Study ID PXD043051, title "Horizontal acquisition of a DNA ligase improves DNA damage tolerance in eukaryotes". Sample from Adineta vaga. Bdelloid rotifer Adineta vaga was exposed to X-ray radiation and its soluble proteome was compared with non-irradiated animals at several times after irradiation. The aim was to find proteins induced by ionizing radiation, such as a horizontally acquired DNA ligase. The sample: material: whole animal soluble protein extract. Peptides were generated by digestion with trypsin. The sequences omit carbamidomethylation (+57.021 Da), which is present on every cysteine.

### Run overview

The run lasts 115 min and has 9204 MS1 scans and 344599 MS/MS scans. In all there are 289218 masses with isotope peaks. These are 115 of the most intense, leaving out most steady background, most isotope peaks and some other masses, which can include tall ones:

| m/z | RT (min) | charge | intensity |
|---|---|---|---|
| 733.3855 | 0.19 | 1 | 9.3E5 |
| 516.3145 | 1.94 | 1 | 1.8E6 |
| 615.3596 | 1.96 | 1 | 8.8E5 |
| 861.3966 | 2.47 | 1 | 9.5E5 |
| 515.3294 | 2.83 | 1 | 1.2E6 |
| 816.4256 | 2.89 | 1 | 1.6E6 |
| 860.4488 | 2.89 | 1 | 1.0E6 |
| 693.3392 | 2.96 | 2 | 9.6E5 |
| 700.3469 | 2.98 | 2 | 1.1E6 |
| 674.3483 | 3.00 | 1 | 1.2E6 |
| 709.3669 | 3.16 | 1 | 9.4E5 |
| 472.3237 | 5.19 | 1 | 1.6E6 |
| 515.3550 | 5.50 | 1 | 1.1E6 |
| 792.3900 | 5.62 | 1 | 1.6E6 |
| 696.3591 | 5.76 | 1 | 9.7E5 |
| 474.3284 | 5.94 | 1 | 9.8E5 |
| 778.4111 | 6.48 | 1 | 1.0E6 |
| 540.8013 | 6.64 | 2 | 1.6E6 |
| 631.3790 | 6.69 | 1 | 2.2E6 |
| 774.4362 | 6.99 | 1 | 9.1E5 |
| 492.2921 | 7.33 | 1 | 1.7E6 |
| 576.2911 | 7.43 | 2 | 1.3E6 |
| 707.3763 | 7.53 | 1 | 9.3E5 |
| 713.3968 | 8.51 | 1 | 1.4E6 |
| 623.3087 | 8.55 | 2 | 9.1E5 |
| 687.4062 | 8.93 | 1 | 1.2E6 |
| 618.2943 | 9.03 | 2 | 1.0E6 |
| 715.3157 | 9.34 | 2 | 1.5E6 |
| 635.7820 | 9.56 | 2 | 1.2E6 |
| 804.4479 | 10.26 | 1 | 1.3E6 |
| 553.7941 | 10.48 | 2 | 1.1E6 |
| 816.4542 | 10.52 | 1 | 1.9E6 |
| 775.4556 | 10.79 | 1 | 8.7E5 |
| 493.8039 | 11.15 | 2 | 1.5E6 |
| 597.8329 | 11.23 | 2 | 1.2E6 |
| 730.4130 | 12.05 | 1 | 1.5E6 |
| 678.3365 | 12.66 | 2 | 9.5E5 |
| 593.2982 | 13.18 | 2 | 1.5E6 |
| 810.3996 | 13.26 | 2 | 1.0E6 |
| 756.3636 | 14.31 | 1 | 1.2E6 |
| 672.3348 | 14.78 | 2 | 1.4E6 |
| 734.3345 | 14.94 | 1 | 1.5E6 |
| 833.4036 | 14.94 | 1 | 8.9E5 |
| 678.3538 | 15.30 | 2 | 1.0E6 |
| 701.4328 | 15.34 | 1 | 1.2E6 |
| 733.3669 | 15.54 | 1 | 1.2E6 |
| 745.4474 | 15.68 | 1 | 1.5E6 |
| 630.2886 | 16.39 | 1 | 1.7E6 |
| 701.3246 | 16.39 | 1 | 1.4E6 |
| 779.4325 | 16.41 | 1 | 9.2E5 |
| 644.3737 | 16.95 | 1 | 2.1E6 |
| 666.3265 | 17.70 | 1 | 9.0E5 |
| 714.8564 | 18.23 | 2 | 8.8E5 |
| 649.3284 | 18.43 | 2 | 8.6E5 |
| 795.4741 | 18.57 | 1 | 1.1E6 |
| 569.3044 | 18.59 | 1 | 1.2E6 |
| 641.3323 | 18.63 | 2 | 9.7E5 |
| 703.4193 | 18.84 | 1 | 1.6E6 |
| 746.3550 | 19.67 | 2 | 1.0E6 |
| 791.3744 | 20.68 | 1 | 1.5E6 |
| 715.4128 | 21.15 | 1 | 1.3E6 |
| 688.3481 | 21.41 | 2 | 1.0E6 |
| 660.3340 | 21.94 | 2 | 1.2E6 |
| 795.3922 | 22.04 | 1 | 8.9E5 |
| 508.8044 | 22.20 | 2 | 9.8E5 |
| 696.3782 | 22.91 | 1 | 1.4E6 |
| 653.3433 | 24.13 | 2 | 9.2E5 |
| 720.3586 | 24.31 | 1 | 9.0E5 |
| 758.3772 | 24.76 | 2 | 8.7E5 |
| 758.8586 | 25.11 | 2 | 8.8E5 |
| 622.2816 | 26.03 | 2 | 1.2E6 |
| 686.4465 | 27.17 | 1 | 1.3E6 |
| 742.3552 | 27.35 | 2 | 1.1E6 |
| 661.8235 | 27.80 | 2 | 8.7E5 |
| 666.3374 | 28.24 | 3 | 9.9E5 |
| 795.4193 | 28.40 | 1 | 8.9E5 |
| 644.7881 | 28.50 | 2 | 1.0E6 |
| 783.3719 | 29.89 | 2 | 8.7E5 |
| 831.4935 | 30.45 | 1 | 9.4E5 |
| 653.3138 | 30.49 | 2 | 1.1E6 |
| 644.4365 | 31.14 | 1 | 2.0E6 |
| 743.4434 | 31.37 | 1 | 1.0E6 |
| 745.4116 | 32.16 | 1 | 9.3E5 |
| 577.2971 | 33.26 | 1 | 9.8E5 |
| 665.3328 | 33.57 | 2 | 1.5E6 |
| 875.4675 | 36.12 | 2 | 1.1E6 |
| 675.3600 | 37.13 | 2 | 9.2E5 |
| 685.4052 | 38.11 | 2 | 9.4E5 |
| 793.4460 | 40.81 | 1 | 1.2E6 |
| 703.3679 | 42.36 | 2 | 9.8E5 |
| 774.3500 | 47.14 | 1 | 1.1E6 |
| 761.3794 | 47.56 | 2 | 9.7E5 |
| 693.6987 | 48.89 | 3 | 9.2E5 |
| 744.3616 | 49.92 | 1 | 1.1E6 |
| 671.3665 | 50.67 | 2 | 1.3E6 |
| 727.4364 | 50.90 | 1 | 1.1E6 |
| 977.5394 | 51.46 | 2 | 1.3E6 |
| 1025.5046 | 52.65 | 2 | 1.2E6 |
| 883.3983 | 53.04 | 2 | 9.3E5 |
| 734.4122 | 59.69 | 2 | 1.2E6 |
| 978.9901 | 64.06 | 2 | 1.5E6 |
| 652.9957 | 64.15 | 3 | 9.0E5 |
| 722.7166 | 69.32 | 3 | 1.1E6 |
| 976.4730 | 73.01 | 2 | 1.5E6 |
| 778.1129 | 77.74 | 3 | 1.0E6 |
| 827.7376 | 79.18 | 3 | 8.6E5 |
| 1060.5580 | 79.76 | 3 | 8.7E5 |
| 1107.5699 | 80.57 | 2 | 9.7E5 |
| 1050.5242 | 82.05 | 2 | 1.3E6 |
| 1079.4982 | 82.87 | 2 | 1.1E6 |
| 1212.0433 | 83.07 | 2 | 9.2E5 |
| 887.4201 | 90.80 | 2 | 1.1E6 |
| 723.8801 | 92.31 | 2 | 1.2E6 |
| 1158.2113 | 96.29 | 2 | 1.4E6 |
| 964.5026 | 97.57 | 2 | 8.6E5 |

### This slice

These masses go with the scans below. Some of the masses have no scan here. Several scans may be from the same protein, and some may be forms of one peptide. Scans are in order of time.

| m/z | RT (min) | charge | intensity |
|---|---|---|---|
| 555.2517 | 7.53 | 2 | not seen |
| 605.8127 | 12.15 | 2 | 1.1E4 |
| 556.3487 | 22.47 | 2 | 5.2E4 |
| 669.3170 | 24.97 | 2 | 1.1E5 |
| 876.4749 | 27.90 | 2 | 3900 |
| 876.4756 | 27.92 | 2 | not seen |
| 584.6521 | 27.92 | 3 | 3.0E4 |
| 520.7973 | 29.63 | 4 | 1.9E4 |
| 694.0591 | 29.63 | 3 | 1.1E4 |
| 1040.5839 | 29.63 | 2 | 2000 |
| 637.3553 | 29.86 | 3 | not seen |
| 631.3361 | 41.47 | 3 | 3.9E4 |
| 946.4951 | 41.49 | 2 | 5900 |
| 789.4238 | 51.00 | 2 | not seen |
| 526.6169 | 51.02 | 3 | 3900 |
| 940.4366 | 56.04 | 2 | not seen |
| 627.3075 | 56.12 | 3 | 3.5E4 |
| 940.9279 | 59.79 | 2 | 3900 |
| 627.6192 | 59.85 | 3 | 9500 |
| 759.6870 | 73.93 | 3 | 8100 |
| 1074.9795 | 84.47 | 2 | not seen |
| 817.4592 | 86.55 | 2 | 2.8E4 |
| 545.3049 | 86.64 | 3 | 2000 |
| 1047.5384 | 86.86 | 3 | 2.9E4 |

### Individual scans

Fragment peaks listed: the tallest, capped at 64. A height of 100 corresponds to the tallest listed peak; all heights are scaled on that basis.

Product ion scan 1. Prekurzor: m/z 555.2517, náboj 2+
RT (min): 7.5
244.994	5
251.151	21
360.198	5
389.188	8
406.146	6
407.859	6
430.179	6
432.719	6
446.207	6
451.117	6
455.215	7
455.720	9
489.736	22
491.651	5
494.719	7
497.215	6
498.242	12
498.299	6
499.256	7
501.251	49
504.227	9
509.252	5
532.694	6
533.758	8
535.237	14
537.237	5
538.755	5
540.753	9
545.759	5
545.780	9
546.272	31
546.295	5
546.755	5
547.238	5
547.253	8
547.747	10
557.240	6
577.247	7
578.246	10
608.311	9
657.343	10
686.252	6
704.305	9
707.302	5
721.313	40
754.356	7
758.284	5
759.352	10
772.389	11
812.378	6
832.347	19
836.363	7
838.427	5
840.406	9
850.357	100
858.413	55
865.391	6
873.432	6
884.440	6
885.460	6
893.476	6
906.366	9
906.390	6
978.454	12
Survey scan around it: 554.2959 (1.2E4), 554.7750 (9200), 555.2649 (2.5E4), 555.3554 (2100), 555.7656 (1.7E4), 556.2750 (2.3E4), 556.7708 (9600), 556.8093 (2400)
What each peak is:
- y7, 850.357
- y6, 721.313
- y8^2, 489.736
- y7-H2O, 832.347
- y5, 535.237
- y8, 978.454
- b7, 906.366
- b5, 704.305
- b3, 389.188
Best match: MKEWESDGK
ID confidence: 0.99

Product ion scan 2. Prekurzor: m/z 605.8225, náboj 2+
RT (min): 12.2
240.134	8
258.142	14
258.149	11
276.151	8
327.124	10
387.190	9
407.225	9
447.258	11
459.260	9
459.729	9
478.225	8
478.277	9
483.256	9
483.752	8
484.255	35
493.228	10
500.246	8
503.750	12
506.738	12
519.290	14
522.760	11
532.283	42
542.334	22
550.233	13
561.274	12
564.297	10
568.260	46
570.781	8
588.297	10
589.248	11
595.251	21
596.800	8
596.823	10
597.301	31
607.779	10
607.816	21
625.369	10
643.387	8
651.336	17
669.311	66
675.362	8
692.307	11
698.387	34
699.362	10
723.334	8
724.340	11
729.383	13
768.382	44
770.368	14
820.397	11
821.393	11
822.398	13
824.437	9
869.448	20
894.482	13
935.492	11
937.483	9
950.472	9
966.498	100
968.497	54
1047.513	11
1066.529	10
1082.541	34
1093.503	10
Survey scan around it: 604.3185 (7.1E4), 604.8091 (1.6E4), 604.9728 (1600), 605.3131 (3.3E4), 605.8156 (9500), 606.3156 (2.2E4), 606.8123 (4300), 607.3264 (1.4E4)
What each peak is:
- y5, 669.311
- y8, 968.497
- y4, 568.260
- y6, 768.382
- y9, 1082.541
- precursor-NH3^2, 597.301
- b5, 542.334
- y2-H2O, 258.142
- b9-NH3, 1047.513
- b8, 935.492
- int(VTYE), 493.228
- b6-H2O, 625.369
- precursor-H2O^2, 596.823
- y3-H2O, 387.190
- y8-H2O, 950.472
- b8-NH3^2, 459.729
- y2, 276.151
- b6, 643.387
Best match: KNSLVTYEEK
ID confidence: 0.99

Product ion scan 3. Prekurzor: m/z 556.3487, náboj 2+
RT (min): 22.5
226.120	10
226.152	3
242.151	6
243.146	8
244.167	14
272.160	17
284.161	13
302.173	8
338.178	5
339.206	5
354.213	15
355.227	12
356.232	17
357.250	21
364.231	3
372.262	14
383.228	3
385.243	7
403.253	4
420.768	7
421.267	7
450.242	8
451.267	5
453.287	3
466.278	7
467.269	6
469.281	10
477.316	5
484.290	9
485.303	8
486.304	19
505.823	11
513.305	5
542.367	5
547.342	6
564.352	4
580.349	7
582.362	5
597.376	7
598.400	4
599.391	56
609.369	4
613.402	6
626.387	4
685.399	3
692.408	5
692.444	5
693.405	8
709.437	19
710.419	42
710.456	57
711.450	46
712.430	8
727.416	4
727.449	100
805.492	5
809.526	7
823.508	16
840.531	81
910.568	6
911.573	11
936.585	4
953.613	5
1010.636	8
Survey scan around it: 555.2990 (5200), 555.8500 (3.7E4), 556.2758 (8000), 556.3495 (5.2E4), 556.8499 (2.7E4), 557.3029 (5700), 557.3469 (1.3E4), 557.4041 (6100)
What each peak is:
- y6, 727.449
- y7, 840.531
- y5, 599.391
- y6-NH3, 710.419
- a4, 357.250
- y4, 486.304
- b3, 272.160
- int(LNK), 356.232
- y7-NH3, 823.508
- y2, 244.167
- y3, 372.262
- y9^2, 505.823
- y4-NH3, 469.281
- int(QLNK), 484.290
- y9, 1010.636
- int(NK), 243.146
- b4, 385.243
- y7^2 iso1, 421.267
- y7^2, 420.768
- precursor-H2O^2, 547.342
- int(IQ), 242.151
- y5-NH3, 582.362
- y8, 953.613
- y8^2, 477.316
- b5, 513.305
- y8-NH3, 936.585
- b6, 626.387
- b6-NH3, 609.369
- y6^2, 364.231
Best match: TGIIQLNKPK
ID confidence: 0.99

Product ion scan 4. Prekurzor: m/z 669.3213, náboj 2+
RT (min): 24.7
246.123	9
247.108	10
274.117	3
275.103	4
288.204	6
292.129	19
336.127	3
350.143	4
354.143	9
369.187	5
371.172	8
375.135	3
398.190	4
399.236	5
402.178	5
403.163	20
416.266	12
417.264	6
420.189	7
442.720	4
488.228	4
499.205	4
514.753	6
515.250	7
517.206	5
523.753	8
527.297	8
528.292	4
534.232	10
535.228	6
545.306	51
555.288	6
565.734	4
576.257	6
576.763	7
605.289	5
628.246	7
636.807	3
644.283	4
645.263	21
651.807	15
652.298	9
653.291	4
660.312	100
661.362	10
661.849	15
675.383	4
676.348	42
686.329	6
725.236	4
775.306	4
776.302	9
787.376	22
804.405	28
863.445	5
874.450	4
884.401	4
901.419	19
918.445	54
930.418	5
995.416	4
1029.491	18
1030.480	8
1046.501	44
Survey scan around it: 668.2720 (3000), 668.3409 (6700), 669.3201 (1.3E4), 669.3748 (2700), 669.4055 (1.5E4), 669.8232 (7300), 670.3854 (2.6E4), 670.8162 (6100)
What each peak is:
- precursor-H2O^2, 660.312
- y7, 918.445
- y4, 545.306
- y8, 1046.501
- y5, 676.348
- y6, 804.405
- y6-NH3, 787.376
- b5-NH3, 645.263
- b3-NH3, 403.163
- b2, 292.129
- y7-NH3, 901.419
- y8-NH3, 1029.491
- y3, 416.266
- b4, 534.232
- b6-NH3, 776.302
- y8^2, 523.753
- y4-H2O, 527.297
- y8-NH3^2, 515.250
- b3, 420.189
- y2, 288.204
- y8-H2O^2, 514.753
- b4-NH3, 517.206
- y3-NH3, 399.236
- b3-H2O, 402.178
- y9^2, 605.289
- b2-NH3, 275.103
- b5-H2O, 644.283
- b2-H2O, 274.117
Best match: QYQNQMEQLR
ID confidence: 0.99

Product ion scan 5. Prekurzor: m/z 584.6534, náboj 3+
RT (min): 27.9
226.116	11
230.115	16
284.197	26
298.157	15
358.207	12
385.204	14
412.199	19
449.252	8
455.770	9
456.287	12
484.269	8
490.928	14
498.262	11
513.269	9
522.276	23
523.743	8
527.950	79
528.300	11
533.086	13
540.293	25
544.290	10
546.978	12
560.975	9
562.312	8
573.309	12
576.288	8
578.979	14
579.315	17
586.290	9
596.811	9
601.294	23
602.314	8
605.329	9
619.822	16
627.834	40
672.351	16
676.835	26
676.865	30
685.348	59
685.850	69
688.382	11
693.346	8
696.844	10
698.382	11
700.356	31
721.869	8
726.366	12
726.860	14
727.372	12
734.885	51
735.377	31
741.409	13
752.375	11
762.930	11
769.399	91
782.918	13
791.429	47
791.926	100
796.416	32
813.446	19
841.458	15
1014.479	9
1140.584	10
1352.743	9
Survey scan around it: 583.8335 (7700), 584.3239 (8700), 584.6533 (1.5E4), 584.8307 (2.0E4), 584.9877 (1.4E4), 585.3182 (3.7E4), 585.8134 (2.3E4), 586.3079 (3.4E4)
What each peak is:
- y6, 769.399
- y13^3, 527.950
- y11^2 iso1, 685.850
- y11^2, 685.348
- y12^2, 734.885
- y13^2, 791.429
- y10^2, 627.834
- y11-NH3^2, 676.835
- b3, 284.197
- int(KPQW), 540.293
- int(PQW), 412.199
- precursor-NH3^3 iso1, 579.315
- y2, 230.115
- y5, 672.351
- y6^2, 385.204
- precursor-NH3^3, 578.979
- b7, 741.409
- y13-NH3^2, 782.918
- y12-NH3^2, 726.366
- y3, 358.207
- y6-NH3, 752.375
- y4, 544.290
- y14^3, 560.975
- y7^2, 449.252
Best match: AVLVDKDNKPQWKPN
ID confidence: 0.99

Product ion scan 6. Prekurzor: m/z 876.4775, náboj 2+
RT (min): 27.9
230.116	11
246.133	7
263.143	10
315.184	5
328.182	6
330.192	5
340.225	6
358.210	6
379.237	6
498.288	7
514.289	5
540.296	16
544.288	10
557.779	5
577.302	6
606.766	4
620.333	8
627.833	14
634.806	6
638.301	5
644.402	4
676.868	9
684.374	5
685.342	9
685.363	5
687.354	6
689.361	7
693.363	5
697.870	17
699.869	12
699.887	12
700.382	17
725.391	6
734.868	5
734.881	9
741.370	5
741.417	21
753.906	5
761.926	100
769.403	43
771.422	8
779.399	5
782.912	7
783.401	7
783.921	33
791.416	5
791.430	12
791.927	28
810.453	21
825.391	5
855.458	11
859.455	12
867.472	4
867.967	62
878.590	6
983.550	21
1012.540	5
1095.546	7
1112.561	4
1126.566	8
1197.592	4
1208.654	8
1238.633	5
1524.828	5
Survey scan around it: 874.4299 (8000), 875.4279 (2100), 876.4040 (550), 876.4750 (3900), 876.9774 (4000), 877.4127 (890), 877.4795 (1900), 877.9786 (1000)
Same neutral mass as scan 5, in a different charge state and at about the same time. The peaks in common include scan 5's y2, y3, y4, y6, y10^2, y11^2, y12^2 and y13^2.
What each peak is:
- b13^2, 761.926
- precursor-NH3^2, 867.967
- y6, 769.403
- b14^2, 810.453
- b7, 741.417
- b9, 983.550
- b12^2, 697.870
- int(KPQW), 540.296
- y10^2, 627.833
- y2, 230.116
- b8, 855.458
- y4, 544.288
- y11^2, 685.342
- y12^2, 734.881
- b11, 1208.654
- y9, 1126.566
- y13-NH3^2, 782.912
- b5, 498.288
- b12-NH3^2, 689.361
- y3, 358.210
- int(WK), 315.184
- y13^2, 791.416
- precursor-H2O^2, 867.472
Best match: AVLVDKDNKPQWKPN
ID confidence: 0.99

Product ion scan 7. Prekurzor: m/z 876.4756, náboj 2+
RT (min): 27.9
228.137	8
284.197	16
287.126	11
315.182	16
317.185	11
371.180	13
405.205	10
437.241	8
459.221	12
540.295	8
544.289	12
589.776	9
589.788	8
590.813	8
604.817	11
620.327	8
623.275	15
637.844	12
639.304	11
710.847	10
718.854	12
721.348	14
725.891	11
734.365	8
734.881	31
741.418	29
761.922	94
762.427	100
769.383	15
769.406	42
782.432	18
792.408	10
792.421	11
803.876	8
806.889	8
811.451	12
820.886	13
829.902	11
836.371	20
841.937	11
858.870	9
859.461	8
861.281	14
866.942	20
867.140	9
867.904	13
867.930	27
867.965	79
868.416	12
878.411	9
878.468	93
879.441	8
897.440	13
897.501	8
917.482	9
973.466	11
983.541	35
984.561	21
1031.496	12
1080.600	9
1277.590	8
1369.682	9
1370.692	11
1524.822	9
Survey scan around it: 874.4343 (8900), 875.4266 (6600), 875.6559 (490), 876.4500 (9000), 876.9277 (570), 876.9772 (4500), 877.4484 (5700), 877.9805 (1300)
Same neutral mass as scan 5, at another charge and at about the same time. Shared peaks include that scan's b3, b7, y4, y6 and y12^2.
What each peak is:
- b13^2 iso1, 762.427
- b13^2, 761.922
- precursor-NH3^2, 867.965
- y6, 769.406
- b9, 983.541
- y12^2, 734.881
- b7, 741.418
- y13-H2O^2, 782.432
- b3, 284.197
- y4, 544.289
- y11 iso1, 1370.692
- b10, 1080.600
- y11, 1369.682
- int(KPQW), 540.295
- y7, 897.501
Best match: AVLVDKDNKPQWKPN
ID confidence: 0.99

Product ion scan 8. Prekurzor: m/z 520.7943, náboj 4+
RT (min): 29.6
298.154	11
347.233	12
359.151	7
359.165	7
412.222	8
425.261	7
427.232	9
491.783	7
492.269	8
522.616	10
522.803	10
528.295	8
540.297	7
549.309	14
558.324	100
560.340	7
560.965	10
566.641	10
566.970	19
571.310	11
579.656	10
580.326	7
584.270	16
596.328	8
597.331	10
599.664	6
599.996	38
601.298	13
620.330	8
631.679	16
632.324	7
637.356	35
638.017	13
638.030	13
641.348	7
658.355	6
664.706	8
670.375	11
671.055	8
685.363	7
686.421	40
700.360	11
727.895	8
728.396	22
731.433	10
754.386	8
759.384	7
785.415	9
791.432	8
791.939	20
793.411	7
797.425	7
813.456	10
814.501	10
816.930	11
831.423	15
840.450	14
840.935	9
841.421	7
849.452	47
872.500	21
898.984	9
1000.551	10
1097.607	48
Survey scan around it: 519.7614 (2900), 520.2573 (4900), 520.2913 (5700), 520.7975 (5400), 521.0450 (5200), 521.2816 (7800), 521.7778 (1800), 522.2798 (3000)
Compared with scan 6, this peptide measures about 328.21 Da heavier. Moved by the same mass, divided by the ion's charge: scan 6's y2 to 558.324 (y5 here), y3 to 686.421 (y6 here), y4 to 872.500 (y7 here), y6 to 1097.607 (y9 here), y10^2 to 791.939 (y13^2 here).
What each peak is:
- y5, 558.324
- y9, 1097.607
- y14^2, 849.452
- y6, 686.421
- y16^3, 637.356
- y7, 872.500
- y13^2, 791.939
- y14^3 iso1, 566.970
- y14-H2O^2, 840.450
- y9^2, 549.309
- y3, 347.233
- y11^2, 670.375
- y14^3, 566.641
- y8, 1000.551
- int(KPNS), 427.232
- y15^2, 898.984
- y14-NH3^2, 840.935
- y8-NH3^2, 492.269
- y12^2, 727.895
- y13^3, 528.295
- int(PNSL), 412.222
- b11-NH3^2, 596.328
- y9-H2O^2, 540.297
- y8-H2O^2, 491.783
- y15^3, 599.664
Best match: AVLVDKDNKPQWKPNSLK
ID confidence: 0.99

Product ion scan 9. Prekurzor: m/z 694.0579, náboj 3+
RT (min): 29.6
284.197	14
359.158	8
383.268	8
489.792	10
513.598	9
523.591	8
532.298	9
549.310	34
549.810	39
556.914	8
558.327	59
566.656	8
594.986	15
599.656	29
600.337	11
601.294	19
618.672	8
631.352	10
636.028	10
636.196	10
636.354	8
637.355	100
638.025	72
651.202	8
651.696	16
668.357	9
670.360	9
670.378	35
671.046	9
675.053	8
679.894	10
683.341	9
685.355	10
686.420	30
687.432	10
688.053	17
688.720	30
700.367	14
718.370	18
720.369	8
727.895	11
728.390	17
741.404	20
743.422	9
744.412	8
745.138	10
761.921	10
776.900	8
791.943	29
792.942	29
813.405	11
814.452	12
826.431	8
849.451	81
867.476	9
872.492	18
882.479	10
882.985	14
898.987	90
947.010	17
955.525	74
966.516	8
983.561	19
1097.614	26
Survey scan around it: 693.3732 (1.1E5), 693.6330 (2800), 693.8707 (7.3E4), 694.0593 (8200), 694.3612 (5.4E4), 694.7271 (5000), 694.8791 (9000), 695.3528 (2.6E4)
The same neutral mass as scan 8, at another charge and at about the same time. Recurring here: scan 8's y9^2, y11^2, y12^2, y13^2, y14^2, y15^2, y15^3 and y16^3.
What each peak is:
- y16^3, 637.355
- y15^2, 898.987
- y14^2, 849.451
- y16^2, 955.525
- y5, 558.327
- y9^2 iso1, 549.810
- y11^2, 670.378
- y9^2, 549.310
- y6, 686.420
- y15^3, 599.656
- y13^2, 791.943
- y9, 1097.614
- b7, 741.404
- b9, 983.561
- y7, 872.492
- y12^2 iso1, 728.390
- y16-NH3^2, 947.010
- precursor-H2O^3, 688.053
- b3, 284.197
- y12^2, 727.895
- b13^2, 761.921
- b15^2, 867.476
- b10-NH3^2, 532.298
- b4, 383.268
- b9-NH3, 966.516
- int(DKD), 359.158
Best match: AVLVDKDNKPQWKPNSLK
ID confidence: 0.99

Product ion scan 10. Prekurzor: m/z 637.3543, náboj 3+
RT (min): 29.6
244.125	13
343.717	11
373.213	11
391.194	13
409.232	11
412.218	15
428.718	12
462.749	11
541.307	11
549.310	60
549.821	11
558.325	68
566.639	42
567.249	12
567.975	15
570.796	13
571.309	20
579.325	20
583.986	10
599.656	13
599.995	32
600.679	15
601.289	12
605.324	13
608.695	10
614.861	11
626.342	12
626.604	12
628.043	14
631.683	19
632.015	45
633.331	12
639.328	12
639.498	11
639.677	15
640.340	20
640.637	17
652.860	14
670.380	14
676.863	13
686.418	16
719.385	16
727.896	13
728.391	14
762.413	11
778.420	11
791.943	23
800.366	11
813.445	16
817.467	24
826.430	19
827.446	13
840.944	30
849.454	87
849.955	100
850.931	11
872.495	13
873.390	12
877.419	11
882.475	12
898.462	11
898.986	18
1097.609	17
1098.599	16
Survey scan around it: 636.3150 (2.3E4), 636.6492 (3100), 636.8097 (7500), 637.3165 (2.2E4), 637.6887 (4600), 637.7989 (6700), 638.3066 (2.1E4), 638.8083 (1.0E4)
Against scan 8, this peptide measures about 170.11 Da lighter. Shared peaks include that scan's y9^2, y11^2, y12^2, y13^2, y14^2, y14^3, y15^2 and y15^3.
What each peak is:
- y14^2 iso1, 849.955
- y14^2, 849.454
- y5, 558.325
- y9^2, 549.310
- y14^3, 566.639
- y14-NH3^2, 840.944
- y13^2, 791.943
- b5, 571.309
- precursor-NH3^3, 631.683
- y15^2, 898.986
- y9, 1097.609
- y12-NH3^2, 719.385
- y6, 686.418
- b7, 813.445
- int(PNSL), 412.218
- y11^2, 670.380
- y15^3, 599.656
- b11^2, 676.863
- y12^2, 727.896
- y7, 872.495
- b15^2, 882.475
- y5-NH3, 541.307
- y6^2, 343.717
Best match: LVDKDNKPQWKPNSLK
ID confidence: 0.99

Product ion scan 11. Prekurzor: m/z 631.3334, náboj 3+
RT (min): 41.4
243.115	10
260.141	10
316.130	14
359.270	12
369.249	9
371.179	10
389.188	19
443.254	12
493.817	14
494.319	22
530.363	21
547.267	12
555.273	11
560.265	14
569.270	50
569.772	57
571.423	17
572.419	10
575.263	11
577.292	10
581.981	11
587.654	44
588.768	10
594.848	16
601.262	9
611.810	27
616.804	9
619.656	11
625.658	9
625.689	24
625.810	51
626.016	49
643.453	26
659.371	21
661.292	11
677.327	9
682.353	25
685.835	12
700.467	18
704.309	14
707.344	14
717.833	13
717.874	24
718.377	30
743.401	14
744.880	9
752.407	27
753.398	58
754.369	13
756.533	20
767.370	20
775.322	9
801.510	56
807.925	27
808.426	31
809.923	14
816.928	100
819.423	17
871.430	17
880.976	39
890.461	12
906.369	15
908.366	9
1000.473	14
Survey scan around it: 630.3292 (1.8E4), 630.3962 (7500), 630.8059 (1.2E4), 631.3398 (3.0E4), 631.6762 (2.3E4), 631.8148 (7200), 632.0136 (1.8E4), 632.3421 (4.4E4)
Against scan 1, this peptide measures about 782.49 Da heavier. The peaks in common include that scan's b3, b5 and b7. Shifted by that mass, divided by the ion's charge: scan 1's y8^2 to 880.976 (y15^2 here).
What each peak is:
- y14^2, 816.928
- y7, 801.510
- y15^3, 587.654
- y15^2, 880.976
- y14-NH3^2, 808.426
- y14-H2O^2, 807.925
- y13^2, 752.407
- y12^2, 659.371
- b13^2, 767.370
- b3, 389.188
- y6, 700.467
- y5, 571.423
- y11^2, 594.848
- b7, 906.369
- b5, 704.309
- y9^2, 493.817
- y13-H2O^2, 743.401
- b12^2, 717.833
- y3, 359.270
- int(TELV), 443.254
- a4, 547.267
- b4, 575.263
- b11^2, 661.292
- b2, 260.141
- b3-H2O, 371.179
- b2-NH3, 243.115
- precursor-NH3^3, 625.658
Best match: MKEWESDGKTELVIVK
ID confidence: 0.99

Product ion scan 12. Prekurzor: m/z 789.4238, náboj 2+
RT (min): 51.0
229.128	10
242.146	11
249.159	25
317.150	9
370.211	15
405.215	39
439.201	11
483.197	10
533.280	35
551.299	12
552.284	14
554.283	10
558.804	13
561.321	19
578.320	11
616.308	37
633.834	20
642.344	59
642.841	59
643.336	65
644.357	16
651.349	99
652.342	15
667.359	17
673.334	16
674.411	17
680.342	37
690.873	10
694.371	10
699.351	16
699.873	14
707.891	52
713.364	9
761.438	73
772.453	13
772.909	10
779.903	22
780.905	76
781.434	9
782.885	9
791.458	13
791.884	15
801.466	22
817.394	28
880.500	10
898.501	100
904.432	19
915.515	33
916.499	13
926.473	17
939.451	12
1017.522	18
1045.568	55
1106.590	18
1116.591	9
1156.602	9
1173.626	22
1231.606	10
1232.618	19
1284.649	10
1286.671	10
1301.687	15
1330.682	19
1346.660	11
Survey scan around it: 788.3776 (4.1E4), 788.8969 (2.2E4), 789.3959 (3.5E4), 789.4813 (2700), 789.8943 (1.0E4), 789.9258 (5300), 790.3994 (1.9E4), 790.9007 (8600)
What each peak is:
- y8, 898.501
- y11^2, 651.349
- precursor-NH3^2, 780.905
- y7, 761.438
- y11-H2O^2, 642.344
- y11-NH3^2, 642.841
- y9, 1045.568
- y12^2, 707.891
- b3, 405.215
- b5, 680.342
- b10^2, 616.308
- b4, 533.280
- b6, 817.394
- a2, 249.159
- y10, 1173.626
- b11, 1330.682
- b7, 904.432
- y5, 561.321
- b8, 1017.522
- y6, 674.411
- a5, 652.342
- y11, 1301.687
- int(LQQ), 370.211
- b9^2, 558.804
- y10-H2O^2, 578.320
- y11-NH3, 1284.649
- b10, 1231.606
- y8-H2O, 880.500
- b9, 1116.591
- y10-NH3, 1156.602
Best match: YLQQFHSLVDVTK
ID confidence: 0.70
Runners-up: YIQQFHSIVDVTK (0.30)

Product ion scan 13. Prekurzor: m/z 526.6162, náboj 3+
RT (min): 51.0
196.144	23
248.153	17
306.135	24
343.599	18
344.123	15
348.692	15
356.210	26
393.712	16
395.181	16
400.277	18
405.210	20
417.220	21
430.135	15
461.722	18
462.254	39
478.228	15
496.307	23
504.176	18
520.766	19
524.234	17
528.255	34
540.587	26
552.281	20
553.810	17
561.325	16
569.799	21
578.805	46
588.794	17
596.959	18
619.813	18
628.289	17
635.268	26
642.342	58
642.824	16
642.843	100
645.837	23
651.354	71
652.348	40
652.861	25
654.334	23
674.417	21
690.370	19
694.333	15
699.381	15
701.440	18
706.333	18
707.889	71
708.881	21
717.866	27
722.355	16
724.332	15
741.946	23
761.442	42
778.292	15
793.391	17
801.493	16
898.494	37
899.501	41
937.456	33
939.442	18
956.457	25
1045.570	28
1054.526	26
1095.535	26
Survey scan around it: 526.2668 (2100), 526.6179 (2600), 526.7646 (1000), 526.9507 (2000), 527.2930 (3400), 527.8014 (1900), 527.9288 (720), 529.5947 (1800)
What each peak is:
- y11^2, 651.354
- y12^2, 707.889
- y11-H2O^2, 642.342
- y10-NH3^2, 578.805
- y7, 761.442
- y8 iso1, 899.501
- y4, 462.254
- y8, 898.494
- y9, 1045.570
- y6, 674.417
- b3, 405.210
- y5, 561.325
- y11-NH3^2, 642.824
- y12-NH3^2, 699.381
Best match: YLQQFHSLVDVTK
ID confidence: 0.70
Runners-up: YIQQFHSIVDVTK (0.30)

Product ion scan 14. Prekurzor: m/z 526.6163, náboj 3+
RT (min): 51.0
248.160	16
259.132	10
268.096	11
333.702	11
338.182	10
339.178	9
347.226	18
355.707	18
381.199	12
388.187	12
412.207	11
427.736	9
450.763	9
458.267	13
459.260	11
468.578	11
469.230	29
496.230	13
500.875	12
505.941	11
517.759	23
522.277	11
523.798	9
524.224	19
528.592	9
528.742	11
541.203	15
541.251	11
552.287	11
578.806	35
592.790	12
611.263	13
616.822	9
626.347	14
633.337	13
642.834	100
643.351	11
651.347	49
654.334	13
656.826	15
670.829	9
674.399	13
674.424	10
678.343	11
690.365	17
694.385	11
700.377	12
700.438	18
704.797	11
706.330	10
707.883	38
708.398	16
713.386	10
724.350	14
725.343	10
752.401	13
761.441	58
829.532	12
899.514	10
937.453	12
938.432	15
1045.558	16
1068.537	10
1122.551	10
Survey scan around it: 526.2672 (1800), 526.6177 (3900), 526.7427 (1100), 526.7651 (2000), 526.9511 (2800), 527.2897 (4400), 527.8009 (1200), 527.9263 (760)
What each peak is:
- y11-NH3^2, 642.834
- y7, 761.441
- y11^2, 651.347
- y12^2, 707.883
- y10-NH3^2, 578.806
- y3, 347.226
- y2, 248.160
- y9, 1045.558
- b11-H2O^2, 656.826
- y6, 674.399
- b3-NH3, 388.187
- int(QQFH), 541.251
- int(HSL), 338.182
Best match: YLQQFHSLVDVTK
ID confidence: 0.70
Runners-up: YIQQFHSIVDVTK (0.30)

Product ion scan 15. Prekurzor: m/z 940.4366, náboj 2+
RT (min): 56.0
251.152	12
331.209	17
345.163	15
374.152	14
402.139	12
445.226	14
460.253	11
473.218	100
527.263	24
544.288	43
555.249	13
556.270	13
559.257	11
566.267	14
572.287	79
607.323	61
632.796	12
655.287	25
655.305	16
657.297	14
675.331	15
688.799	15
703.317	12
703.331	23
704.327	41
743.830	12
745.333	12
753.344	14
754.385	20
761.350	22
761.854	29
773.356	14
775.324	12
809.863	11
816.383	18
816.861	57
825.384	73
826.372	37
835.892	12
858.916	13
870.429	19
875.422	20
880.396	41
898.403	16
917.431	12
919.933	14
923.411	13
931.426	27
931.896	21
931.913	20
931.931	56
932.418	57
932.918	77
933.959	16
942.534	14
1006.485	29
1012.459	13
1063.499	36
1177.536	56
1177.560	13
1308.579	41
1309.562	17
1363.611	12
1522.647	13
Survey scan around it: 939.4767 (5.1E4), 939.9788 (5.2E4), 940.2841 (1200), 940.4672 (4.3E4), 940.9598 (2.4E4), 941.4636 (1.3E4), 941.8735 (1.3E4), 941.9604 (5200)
What each peak is:
- b4, 473.218
- b5, 572.287
- y14^2, 825.384
- y5, 607.323
- y14-NH3^2, 816.861
- precursor-H2O^2 iso1, 931.931
- y10, 1177.536
- a5, 544.288
- y12^2, 704.327
- y11, 1308.579
- y9, 1063.499
- y8, 1006.485
- y13^2 iso1, 761.854
- precursor-H2O^2, 931.426
- b6, 703.331
- y13^2, 761.350
- precursor-NH3^2, 931.913
- y6, 754.385
- y14-H2O^2, 816.383
- y3, 331.209
- a6, 675.331
- int(NVM), 345.163
- a4, 445.226
- b5-NH3, 555.249
- b13^2, 775.324
- y4, 460.253
Best match: MVQNVMNGHDFFEGVR
ID confidence: 0.99

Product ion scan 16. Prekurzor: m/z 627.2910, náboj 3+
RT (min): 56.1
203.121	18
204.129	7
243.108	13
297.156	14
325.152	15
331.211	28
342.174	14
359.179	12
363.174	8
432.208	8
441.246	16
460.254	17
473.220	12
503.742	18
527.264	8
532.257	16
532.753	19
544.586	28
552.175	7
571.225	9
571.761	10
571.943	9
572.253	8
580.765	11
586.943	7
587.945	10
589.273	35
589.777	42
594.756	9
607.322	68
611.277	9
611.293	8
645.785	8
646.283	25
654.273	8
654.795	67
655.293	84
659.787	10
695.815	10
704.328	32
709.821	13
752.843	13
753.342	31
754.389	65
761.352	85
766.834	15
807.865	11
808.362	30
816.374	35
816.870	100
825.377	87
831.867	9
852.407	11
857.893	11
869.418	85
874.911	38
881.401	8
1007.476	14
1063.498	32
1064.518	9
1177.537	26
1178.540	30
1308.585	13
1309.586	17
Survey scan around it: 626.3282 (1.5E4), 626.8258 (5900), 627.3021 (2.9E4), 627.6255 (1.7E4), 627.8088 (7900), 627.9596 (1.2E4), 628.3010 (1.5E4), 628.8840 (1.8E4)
Same neutral mass as scan 15, at another charge and at about the same time. Recurring here: that scan's y5, y6, y9, y10, y11, y12^2, y13^2 and y14^2.
What each peak is:
- y14-NH3^2, 816.870
- y14^2, 825.377
- y13^2, 761.352
- y7, 869.418
- y11^2 iso1, 655.293
- y5, 607.322
- y11^2, 654.795
- y6, 754.389
- y10^2 iso1, 589.777
- y15^2, 874.911
- y10^2, 589.273
- y14-H2O^2, 816.374
- y12^2, 704.328
- y9, 1063.498
- y10 iso1, 1178.540
- y3, 331.211
- y10, 1177.537
- y11-NH3^2, 646.283
- y9^2 iso1, 532.753
- a2, 203.121
- y8^2, 503.742
- y4, 460.254
- y11 iso1, 1309.586
- int(VQNV), 441.246
- y9^2, 532.257
- y11, 1308.585
- y13-NH3^2, 752.843
- int(QN), 243.108
- b3, 359.179
- b4, 473.220
- y10-NH3^2, 580.765
- y12-NH3^2, 695.815
- y11-H2O^2, 645.785
Best match: MVQNVMNGHDFFEGVR
ID confidence: 0.99

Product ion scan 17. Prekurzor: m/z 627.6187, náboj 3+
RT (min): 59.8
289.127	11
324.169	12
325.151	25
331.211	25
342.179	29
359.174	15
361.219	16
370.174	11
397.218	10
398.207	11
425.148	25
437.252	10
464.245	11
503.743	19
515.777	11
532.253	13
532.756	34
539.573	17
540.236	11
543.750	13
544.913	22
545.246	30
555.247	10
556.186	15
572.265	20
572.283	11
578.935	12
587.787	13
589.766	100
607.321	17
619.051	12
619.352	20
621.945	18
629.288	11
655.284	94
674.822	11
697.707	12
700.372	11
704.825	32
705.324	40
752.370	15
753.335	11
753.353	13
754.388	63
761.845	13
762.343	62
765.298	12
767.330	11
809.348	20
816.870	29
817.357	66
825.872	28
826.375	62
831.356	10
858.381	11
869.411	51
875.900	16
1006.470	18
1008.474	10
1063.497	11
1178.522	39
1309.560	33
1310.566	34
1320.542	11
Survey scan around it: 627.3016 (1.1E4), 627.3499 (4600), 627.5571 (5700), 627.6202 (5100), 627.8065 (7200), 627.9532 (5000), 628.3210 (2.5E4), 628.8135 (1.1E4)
Relative to scan 15, the neutral mass is about 0.98 Da heavier. Shared peaks include that scan's b5, y3, y5, y6, y8 and y9. Moved by the same mass, divided by the ion's charge: that scan's y10 to 1178.522, y11 to 1309.560, y12^2 to 704.825, y13^2 to 761.845, y14^2 to 825.872.
What each peak is:
- y10^2, 589.766
- y11^2, 655.284
- y14-NH3^2, 817.357
- y6, 754.388
- y7, 869.411
- y12^2 iso1, 705.324
- y10, 1178.522
- y11 iso1, 1310.566
- y11, 1309.560
- y12^2, 704.825
- y14-H2O^2, 816.870
- int(VQN), 342.179
- y14^2, 825.872
- y3, 331.211
- y8^2, 503.743
- precursor-NH3^3, 621.945
- y8, 1006.470
- y5, 607.321
- b3, 359.174
- y9^2, 532.253
- y13^2, 761.845
- y9, 1063.497
- b5, 572.283
- y13-NH3^2, 753.335
Best match: MVQNVMN(deam)GHDFFEGVR
ID confidence: 0.99

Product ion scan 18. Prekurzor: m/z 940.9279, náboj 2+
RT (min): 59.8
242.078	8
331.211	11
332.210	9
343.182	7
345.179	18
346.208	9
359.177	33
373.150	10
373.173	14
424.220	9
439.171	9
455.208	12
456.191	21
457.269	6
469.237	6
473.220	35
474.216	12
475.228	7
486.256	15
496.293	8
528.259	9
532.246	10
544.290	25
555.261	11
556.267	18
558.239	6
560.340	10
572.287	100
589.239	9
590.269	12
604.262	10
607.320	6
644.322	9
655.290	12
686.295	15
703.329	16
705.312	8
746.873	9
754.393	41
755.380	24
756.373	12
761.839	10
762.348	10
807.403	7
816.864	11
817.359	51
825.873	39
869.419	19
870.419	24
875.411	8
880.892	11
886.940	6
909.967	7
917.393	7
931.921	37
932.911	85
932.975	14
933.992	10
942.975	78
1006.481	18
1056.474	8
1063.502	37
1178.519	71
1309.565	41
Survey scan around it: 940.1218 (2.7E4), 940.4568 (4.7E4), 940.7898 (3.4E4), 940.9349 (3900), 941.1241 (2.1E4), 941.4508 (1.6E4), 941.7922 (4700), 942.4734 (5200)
Same neutral mass as scan 17, at another charge and at about the same time. Recurring here: scan 17's y8, y9, y9^2, y10, y11, y11^2, y13^2 and y14^2.
What each peak is:
- b5, 572.287
- y10, 1178.519
- y14-NH3^2, 817.359
- y6, 754.393
- y11, 1309.565
- y14^2, 825.873
- precursor-H2O^2, 931.921
- y9, 1063.502
- b4, 473.220
- b3, 359.177
- a5, 544.290
- b4-NH3, 456.191
- y7, 869.419
- y8, 1006.481
- b6, 703.329
- b6-NH3, 686.295
- y11^2, 655.290
- b4-H2O, 455.208
- y14-H2O^2, 816.864
- y3, 331.211
- b5-NH3, 555.261
- y9^2, 532.246
- y13^2, 761.839
- y15^2, 875.411
- y5, 607.320
Best match: MVQNVMN(deam)GHDFFEGVR
ID confidence: 0.99

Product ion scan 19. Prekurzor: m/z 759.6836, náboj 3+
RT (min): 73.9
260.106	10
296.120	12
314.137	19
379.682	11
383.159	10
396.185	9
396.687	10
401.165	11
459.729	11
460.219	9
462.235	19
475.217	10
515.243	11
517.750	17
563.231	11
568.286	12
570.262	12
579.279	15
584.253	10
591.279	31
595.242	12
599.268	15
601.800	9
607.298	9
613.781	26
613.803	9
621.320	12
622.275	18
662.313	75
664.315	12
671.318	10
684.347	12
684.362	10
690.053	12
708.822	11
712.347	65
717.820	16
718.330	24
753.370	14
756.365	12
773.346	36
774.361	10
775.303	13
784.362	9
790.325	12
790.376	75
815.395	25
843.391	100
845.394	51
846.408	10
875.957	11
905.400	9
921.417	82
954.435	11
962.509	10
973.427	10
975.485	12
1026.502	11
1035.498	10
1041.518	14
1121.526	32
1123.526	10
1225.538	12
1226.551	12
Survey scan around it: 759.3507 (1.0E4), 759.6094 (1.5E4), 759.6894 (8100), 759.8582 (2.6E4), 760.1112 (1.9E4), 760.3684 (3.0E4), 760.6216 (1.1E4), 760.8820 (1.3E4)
What each peak is:
- b6, 843.391
- y7, 921.417
- y5, 662.313
- y6, 790.376
- b5, 712.347
- y6-NH3, 773.346
- y9, 1121.526
- y4, 591.279
- a6, 815.395
- y3, 462.235
- b10^2, 622.275
- y8^2, 517.750
- y12^2, 717.820
- b4, 599.268
- b10-H2O iso1, 1226.551
- b10-H2O, 1225.538
- int(PSES), 401.165
- y12-H2O^2, 708.822
- int(YFCL), 584.253
- y13-H2O^2, 774.361
- int(MQ), 260.106
- int(SLMQ), 460.219
Best match: KYFCLMPSESLMQAEWEK
ID confidence: 0.99

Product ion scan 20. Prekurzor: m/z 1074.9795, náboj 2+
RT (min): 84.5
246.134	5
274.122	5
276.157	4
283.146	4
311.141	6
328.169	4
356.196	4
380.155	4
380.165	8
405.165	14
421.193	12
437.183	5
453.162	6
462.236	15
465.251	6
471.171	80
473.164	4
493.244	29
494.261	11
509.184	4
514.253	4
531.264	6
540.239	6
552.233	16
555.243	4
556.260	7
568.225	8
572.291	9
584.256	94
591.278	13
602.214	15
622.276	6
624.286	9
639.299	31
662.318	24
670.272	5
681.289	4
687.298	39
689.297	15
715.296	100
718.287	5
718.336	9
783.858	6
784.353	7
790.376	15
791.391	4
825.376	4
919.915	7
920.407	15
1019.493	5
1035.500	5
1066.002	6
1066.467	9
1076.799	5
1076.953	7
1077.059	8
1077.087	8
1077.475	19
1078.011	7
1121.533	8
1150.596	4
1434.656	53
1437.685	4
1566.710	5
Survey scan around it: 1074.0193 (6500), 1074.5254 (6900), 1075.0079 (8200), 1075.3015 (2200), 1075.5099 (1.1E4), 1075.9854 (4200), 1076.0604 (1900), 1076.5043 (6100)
Compared with scan 19, the neutral mass is about 128.08 Da lighter. Recurring here: scan 19's y3, y4, y5, y6 and y9. Moved by the same mass: that scan's b4 to 471.171 (b3 here), b5 to 584.256 (b4 here), b6 to 715.296 (b5 here).
What each peak is:
- b5, 715.296
- b4, 584.256
- b3, 471.171
- y12, 1434.656
- a5, 687.298
- y5, 662.318
- int(FCLM), 552.233
- y6, 790.376
- y3, 462.236
- int(CLM), 405.165
- y4, 591.278
- int(FCL), 421.193
- precursor-NH3^2, 1066.467
- y9, 1121.533
- a4, 556.260
- y15^2, 919.915
- b3-H2O, 453.162
- b2, 311.141
- int(CL), 274.122
- int(PSESL), 514.253
- a2, 283.146
- y2, 276.157
Best match: YFCLMPSESLMQAEWEK
ID confidence: 0.99

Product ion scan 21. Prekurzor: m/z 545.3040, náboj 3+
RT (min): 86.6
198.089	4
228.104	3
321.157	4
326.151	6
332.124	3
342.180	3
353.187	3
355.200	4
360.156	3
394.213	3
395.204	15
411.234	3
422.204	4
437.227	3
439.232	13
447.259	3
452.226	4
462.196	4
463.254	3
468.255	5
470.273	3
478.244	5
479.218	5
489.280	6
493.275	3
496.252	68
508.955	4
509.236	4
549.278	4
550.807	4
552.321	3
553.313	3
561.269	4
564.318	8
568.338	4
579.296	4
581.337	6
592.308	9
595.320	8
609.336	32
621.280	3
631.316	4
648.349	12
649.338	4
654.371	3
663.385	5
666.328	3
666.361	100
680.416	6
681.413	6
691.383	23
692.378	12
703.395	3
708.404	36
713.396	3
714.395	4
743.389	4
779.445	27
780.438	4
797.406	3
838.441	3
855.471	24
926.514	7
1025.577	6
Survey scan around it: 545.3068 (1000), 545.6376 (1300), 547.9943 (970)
What each peak is:
- y6, 666.361
- y4, 496.252
- b7, 708.404
- b6, 609.336
- y7, 779.445
- b8, 855.471
- b7-NH3, 691.383
- y3, 395.204
- b4, 439.232
- y6-H2O, 648.349
- b6-NH3, 592.308
- int(PNNLGV), 595.320
- y8, 926.514
- b10, 1025.577
- a6, 581.337
- y4-NH3, 479.218
- y4-H2O, 478.244
- b4-NH3, 422.204
- y2-NH3, 321.157
- y6-NH3, 649.338
- int(NNL), 342.180
- b8-NH3, 838.441
- a4, 411.234
- b5, 552.321
- y13-H2O^2, 703.395
Best match: LPNNLGVFLGLTGYR
ID confidence: 0.99

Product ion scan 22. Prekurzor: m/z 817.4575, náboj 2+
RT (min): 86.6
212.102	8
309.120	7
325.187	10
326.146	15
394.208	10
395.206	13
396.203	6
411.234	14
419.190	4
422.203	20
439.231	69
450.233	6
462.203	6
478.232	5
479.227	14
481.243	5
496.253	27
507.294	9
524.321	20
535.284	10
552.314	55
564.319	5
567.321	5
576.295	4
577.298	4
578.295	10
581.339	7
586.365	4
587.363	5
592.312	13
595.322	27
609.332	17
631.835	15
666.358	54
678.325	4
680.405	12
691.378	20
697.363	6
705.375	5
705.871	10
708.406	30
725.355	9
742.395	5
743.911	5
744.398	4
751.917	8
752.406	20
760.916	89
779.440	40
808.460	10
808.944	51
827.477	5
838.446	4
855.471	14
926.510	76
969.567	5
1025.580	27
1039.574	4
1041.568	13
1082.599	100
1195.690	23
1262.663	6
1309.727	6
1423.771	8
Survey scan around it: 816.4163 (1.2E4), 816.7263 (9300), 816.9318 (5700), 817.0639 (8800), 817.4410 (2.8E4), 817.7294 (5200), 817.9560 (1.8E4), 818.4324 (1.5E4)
The same neutral mass as scan 21, in a different charge state and at about the same time. The peaks in common include that scan's b7, b8, b10, y3, y4, y6, y7 and y8.
What each peak is:
- y10, 1082.599
- y14^2, 760.916
- y8, 926.510
- b4, 439.231
- b5, 552.314
- y6, 666.358
- precursor-NH3^2, 808.944
- y7, 779.440
- b7, 708.406
- y4, 496.253
- b10, 1025.580
- int(PNNLGV), 595.322
- y11, 1195.690
- a5, 524.321
- b7-NH3, 691.378
- b4-NH3, 422.203
- y14-NH3^2, 752.406
- b6, 609.332
- int(PNN), 326.146
- y4-NH3, 479.227
- b8, 855.471
- a4, 411.234
- y3, 395.206
- b6-NH3, 592.312
- a7, 680.405
- b3, 325.187
- precursor-H2O^2, 808.460
- b5-NH3, 535.284
- y13, 1423.771
- y14-H2O^2, 751.917
- int(PN), 212.102
- a6, 581.339
- y12, 1309.727
- a8, 827.477
- b8-NH3, 838.446
Best match: LPNNLGVFLGLTGYR
ID confidence: 0.99

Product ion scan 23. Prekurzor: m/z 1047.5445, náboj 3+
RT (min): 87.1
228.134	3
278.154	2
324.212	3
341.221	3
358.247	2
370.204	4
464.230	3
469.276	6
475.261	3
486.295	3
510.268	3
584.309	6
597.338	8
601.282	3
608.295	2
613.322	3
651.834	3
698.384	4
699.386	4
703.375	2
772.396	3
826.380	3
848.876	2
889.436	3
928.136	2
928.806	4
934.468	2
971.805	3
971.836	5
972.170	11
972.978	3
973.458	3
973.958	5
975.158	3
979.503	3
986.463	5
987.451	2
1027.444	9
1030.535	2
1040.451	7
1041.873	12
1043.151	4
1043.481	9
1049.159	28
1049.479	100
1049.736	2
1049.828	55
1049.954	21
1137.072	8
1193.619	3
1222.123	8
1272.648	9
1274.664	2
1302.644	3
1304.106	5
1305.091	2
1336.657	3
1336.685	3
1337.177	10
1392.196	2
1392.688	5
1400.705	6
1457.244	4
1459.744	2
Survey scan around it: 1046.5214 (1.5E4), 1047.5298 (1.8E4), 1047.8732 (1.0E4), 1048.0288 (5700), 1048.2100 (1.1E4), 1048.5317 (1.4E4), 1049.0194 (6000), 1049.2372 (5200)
What each peak is:
- precursor-NH3^3, 1041.873
- y25^3 iso1, 972.170
- y22^2, 1272.648
- y19^2, 1137.072
- b5, 597.338
- y21^2, 1222.123
- y24^2, 1400.705
- b4, 469.276
- y25^3, 971.836
- y24-NH3^2 iso1, 1392.688
- y25^2, 1457.244
- b6, 698.384
- b3, 341.221
- y13^2, 772.396
- y11, 1302.644
- y8, 889.436
- y11^2, 651.834
- y20^2, 1193.619
- y4, 475.261
- y23^2, 1336.685
- b2, 228.134
- y6, 703.375
- y24-NH3^2, 1392.196
Best match: NILQQTGLSQTYLHQIWNLADIDKDGR
ID confidence: 0.90

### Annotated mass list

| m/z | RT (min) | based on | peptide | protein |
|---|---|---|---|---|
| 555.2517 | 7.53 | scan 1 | MKEWESDGK | 3-hydroxyisobutyryl-CoA hydrolase, mitochondrial (A0A814JL34) |
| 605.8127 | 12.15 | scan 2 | KNSLVTYEEK | a variant or close relative of Intersectin-1 (A0A814RTD0) |
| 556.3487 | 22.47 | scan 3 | TGIIQLNKPK | 3-hydroxyisobutyryl-CoA hydrolase, mitochondrial (A0A814JL34) |
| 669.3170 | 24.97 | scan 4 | QYQNQMEQLR | Intersectin-1 (A0A814RTD0) |
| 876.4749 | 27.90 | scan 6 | AVLVDKDNKPQWKPN | 3-hydroxyisobutyryl-CoA hydrolase, mitochondrial (A0A814JL34) |
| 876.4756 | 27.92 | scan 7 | AVLVDKDNKPQWKPN | 3-hydroxyisobutyryl-CoA hydrolase, mitochondrial (A0A814JL34) |
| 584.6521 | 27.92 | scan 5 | AVLVDKDNKPQWKPN | 3-hydroxyisobutyryl-CoA hydrolase, mitochondrial (A0A814JL34) |
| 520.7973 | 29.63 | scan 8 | AVLVDKDNKPQWKPNSLK | 3-hydroxyisobutyryl-CoA hydrolase, mitochondrial (A0A814JL34) |
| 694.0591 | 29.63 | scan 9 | AVLVDKDNKPQWKPNSLK | 3-hydroxyisobutyryl-CoA hydrolase, mitochondrial (A0A814JL34) |
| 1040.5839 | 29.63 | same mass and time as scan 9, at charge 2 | AVLVDKDNKPQWKPNSLK | 3-hydroxyisobutyryl-CoA hydrolase, mitochondrial (A0A814JL34) |
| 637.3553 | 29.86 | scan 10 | LVDKDNKPQWKPNSLK | 3-hydroxyisobutyryl-CoA hydrolase, mitochondrial (A0A814JL34) |
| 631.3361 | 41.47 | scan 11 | MKEWESDGKTELVIVK | 3-hydroxyisobutyryl-CoA hydrolase, mitochondrial (A0A814JL34) |
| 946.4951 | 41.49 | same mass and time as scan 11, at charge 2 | MKEWESDGKTELVIVK | 3-hydroxyisobutyryl-CoA hydrolase, mitochondrial (A0A814JL34) |
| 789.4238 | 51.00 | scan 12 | YLQQFHSLVDVTK (I or L uncertain) | Intersectin-1 (A0A814RTD0) |
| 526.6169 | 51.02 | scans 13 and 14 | YLQQFHSLVDVTK (I or L uncertain) | Intersectin-1 (A0A814RTD0) |
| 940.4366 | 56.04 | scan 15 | MVQNVMNGHDFFEGVR | a variant or close relative of 3-hydroxyisobutyryl-CoA hydrolase, mitochondrial (A0A814JL34) |
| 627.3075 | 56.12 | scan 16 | MVQNVMNGHDFFEGVR | a variant or close relative of 3-hydroxyisobutyryl-CoA hydrolase, mitochondrial (A0A814JL34) |
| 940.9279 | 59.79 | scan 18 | MVQNVMN(deam)GHDFFEGVR | a variant or close relative of 3-hydroxyisobutyryl-CoA hydrolase, mitochondrial (A0A814JL34) |
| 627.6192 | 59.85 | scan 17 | MVQNVMN(deam)GHDFFEGVR | a variant or close relative of 3-hydroxyisobutyryl-CoA hydrolase, mitochondrial (A0A814JL34) |
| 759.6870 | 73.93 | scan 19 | KYFCLMPSESLMQAEWEK | Uncharacterized protein (A0A813MH26) |
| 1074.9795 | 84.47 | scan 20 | YFCLMPSESLMQAEWEK | Uncharacterized protein (A0A813MH26) |
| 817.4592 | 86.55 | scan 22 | LPNNLGVFLGLTGYR | a variant or close relative of 3-hydroxyisobutyryl-CoA hydrolase, mitochondrial (A0A814JL34) |
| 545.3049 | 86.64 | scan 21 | LPNNLGVFLGLTGYR | a variant or close relative of 3-hydroxyisobutyryl-CoA hydrolase, mitochondrial (A0A814JL34) |
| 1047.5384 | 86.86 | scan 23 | NILQQTGLSQTYLHQIWNLADIDKDGR | Intersectin-1 (A0A814RTD0) |

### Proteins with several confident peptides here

- Scans 1, 3, 5, 6, 7, 8, 9, 10, 11, 15, 16, 17, 18, 21 and 22: 8 peptides of 3-hydroxyisobutyryl-CoA hydrolase, mitochondrial (OKA104_LOCUS20622, A0A814JL34, Adineta steineri) or of its close relatives.
- Scans 2, 4, 12, 13, 14 and 23: 4 peptides of Intersectin-1 (EDS130_LOCUS21908, A0A814RTD0, Adineta ricciae) or of its close relatives.
- Scans 19 and 20: 2 peptides of Uncharacterized protein (EDS130_LOCUS279, A0A813MH26, Adineta ricciae). These scans cover residues 142-159 of its 250 residues.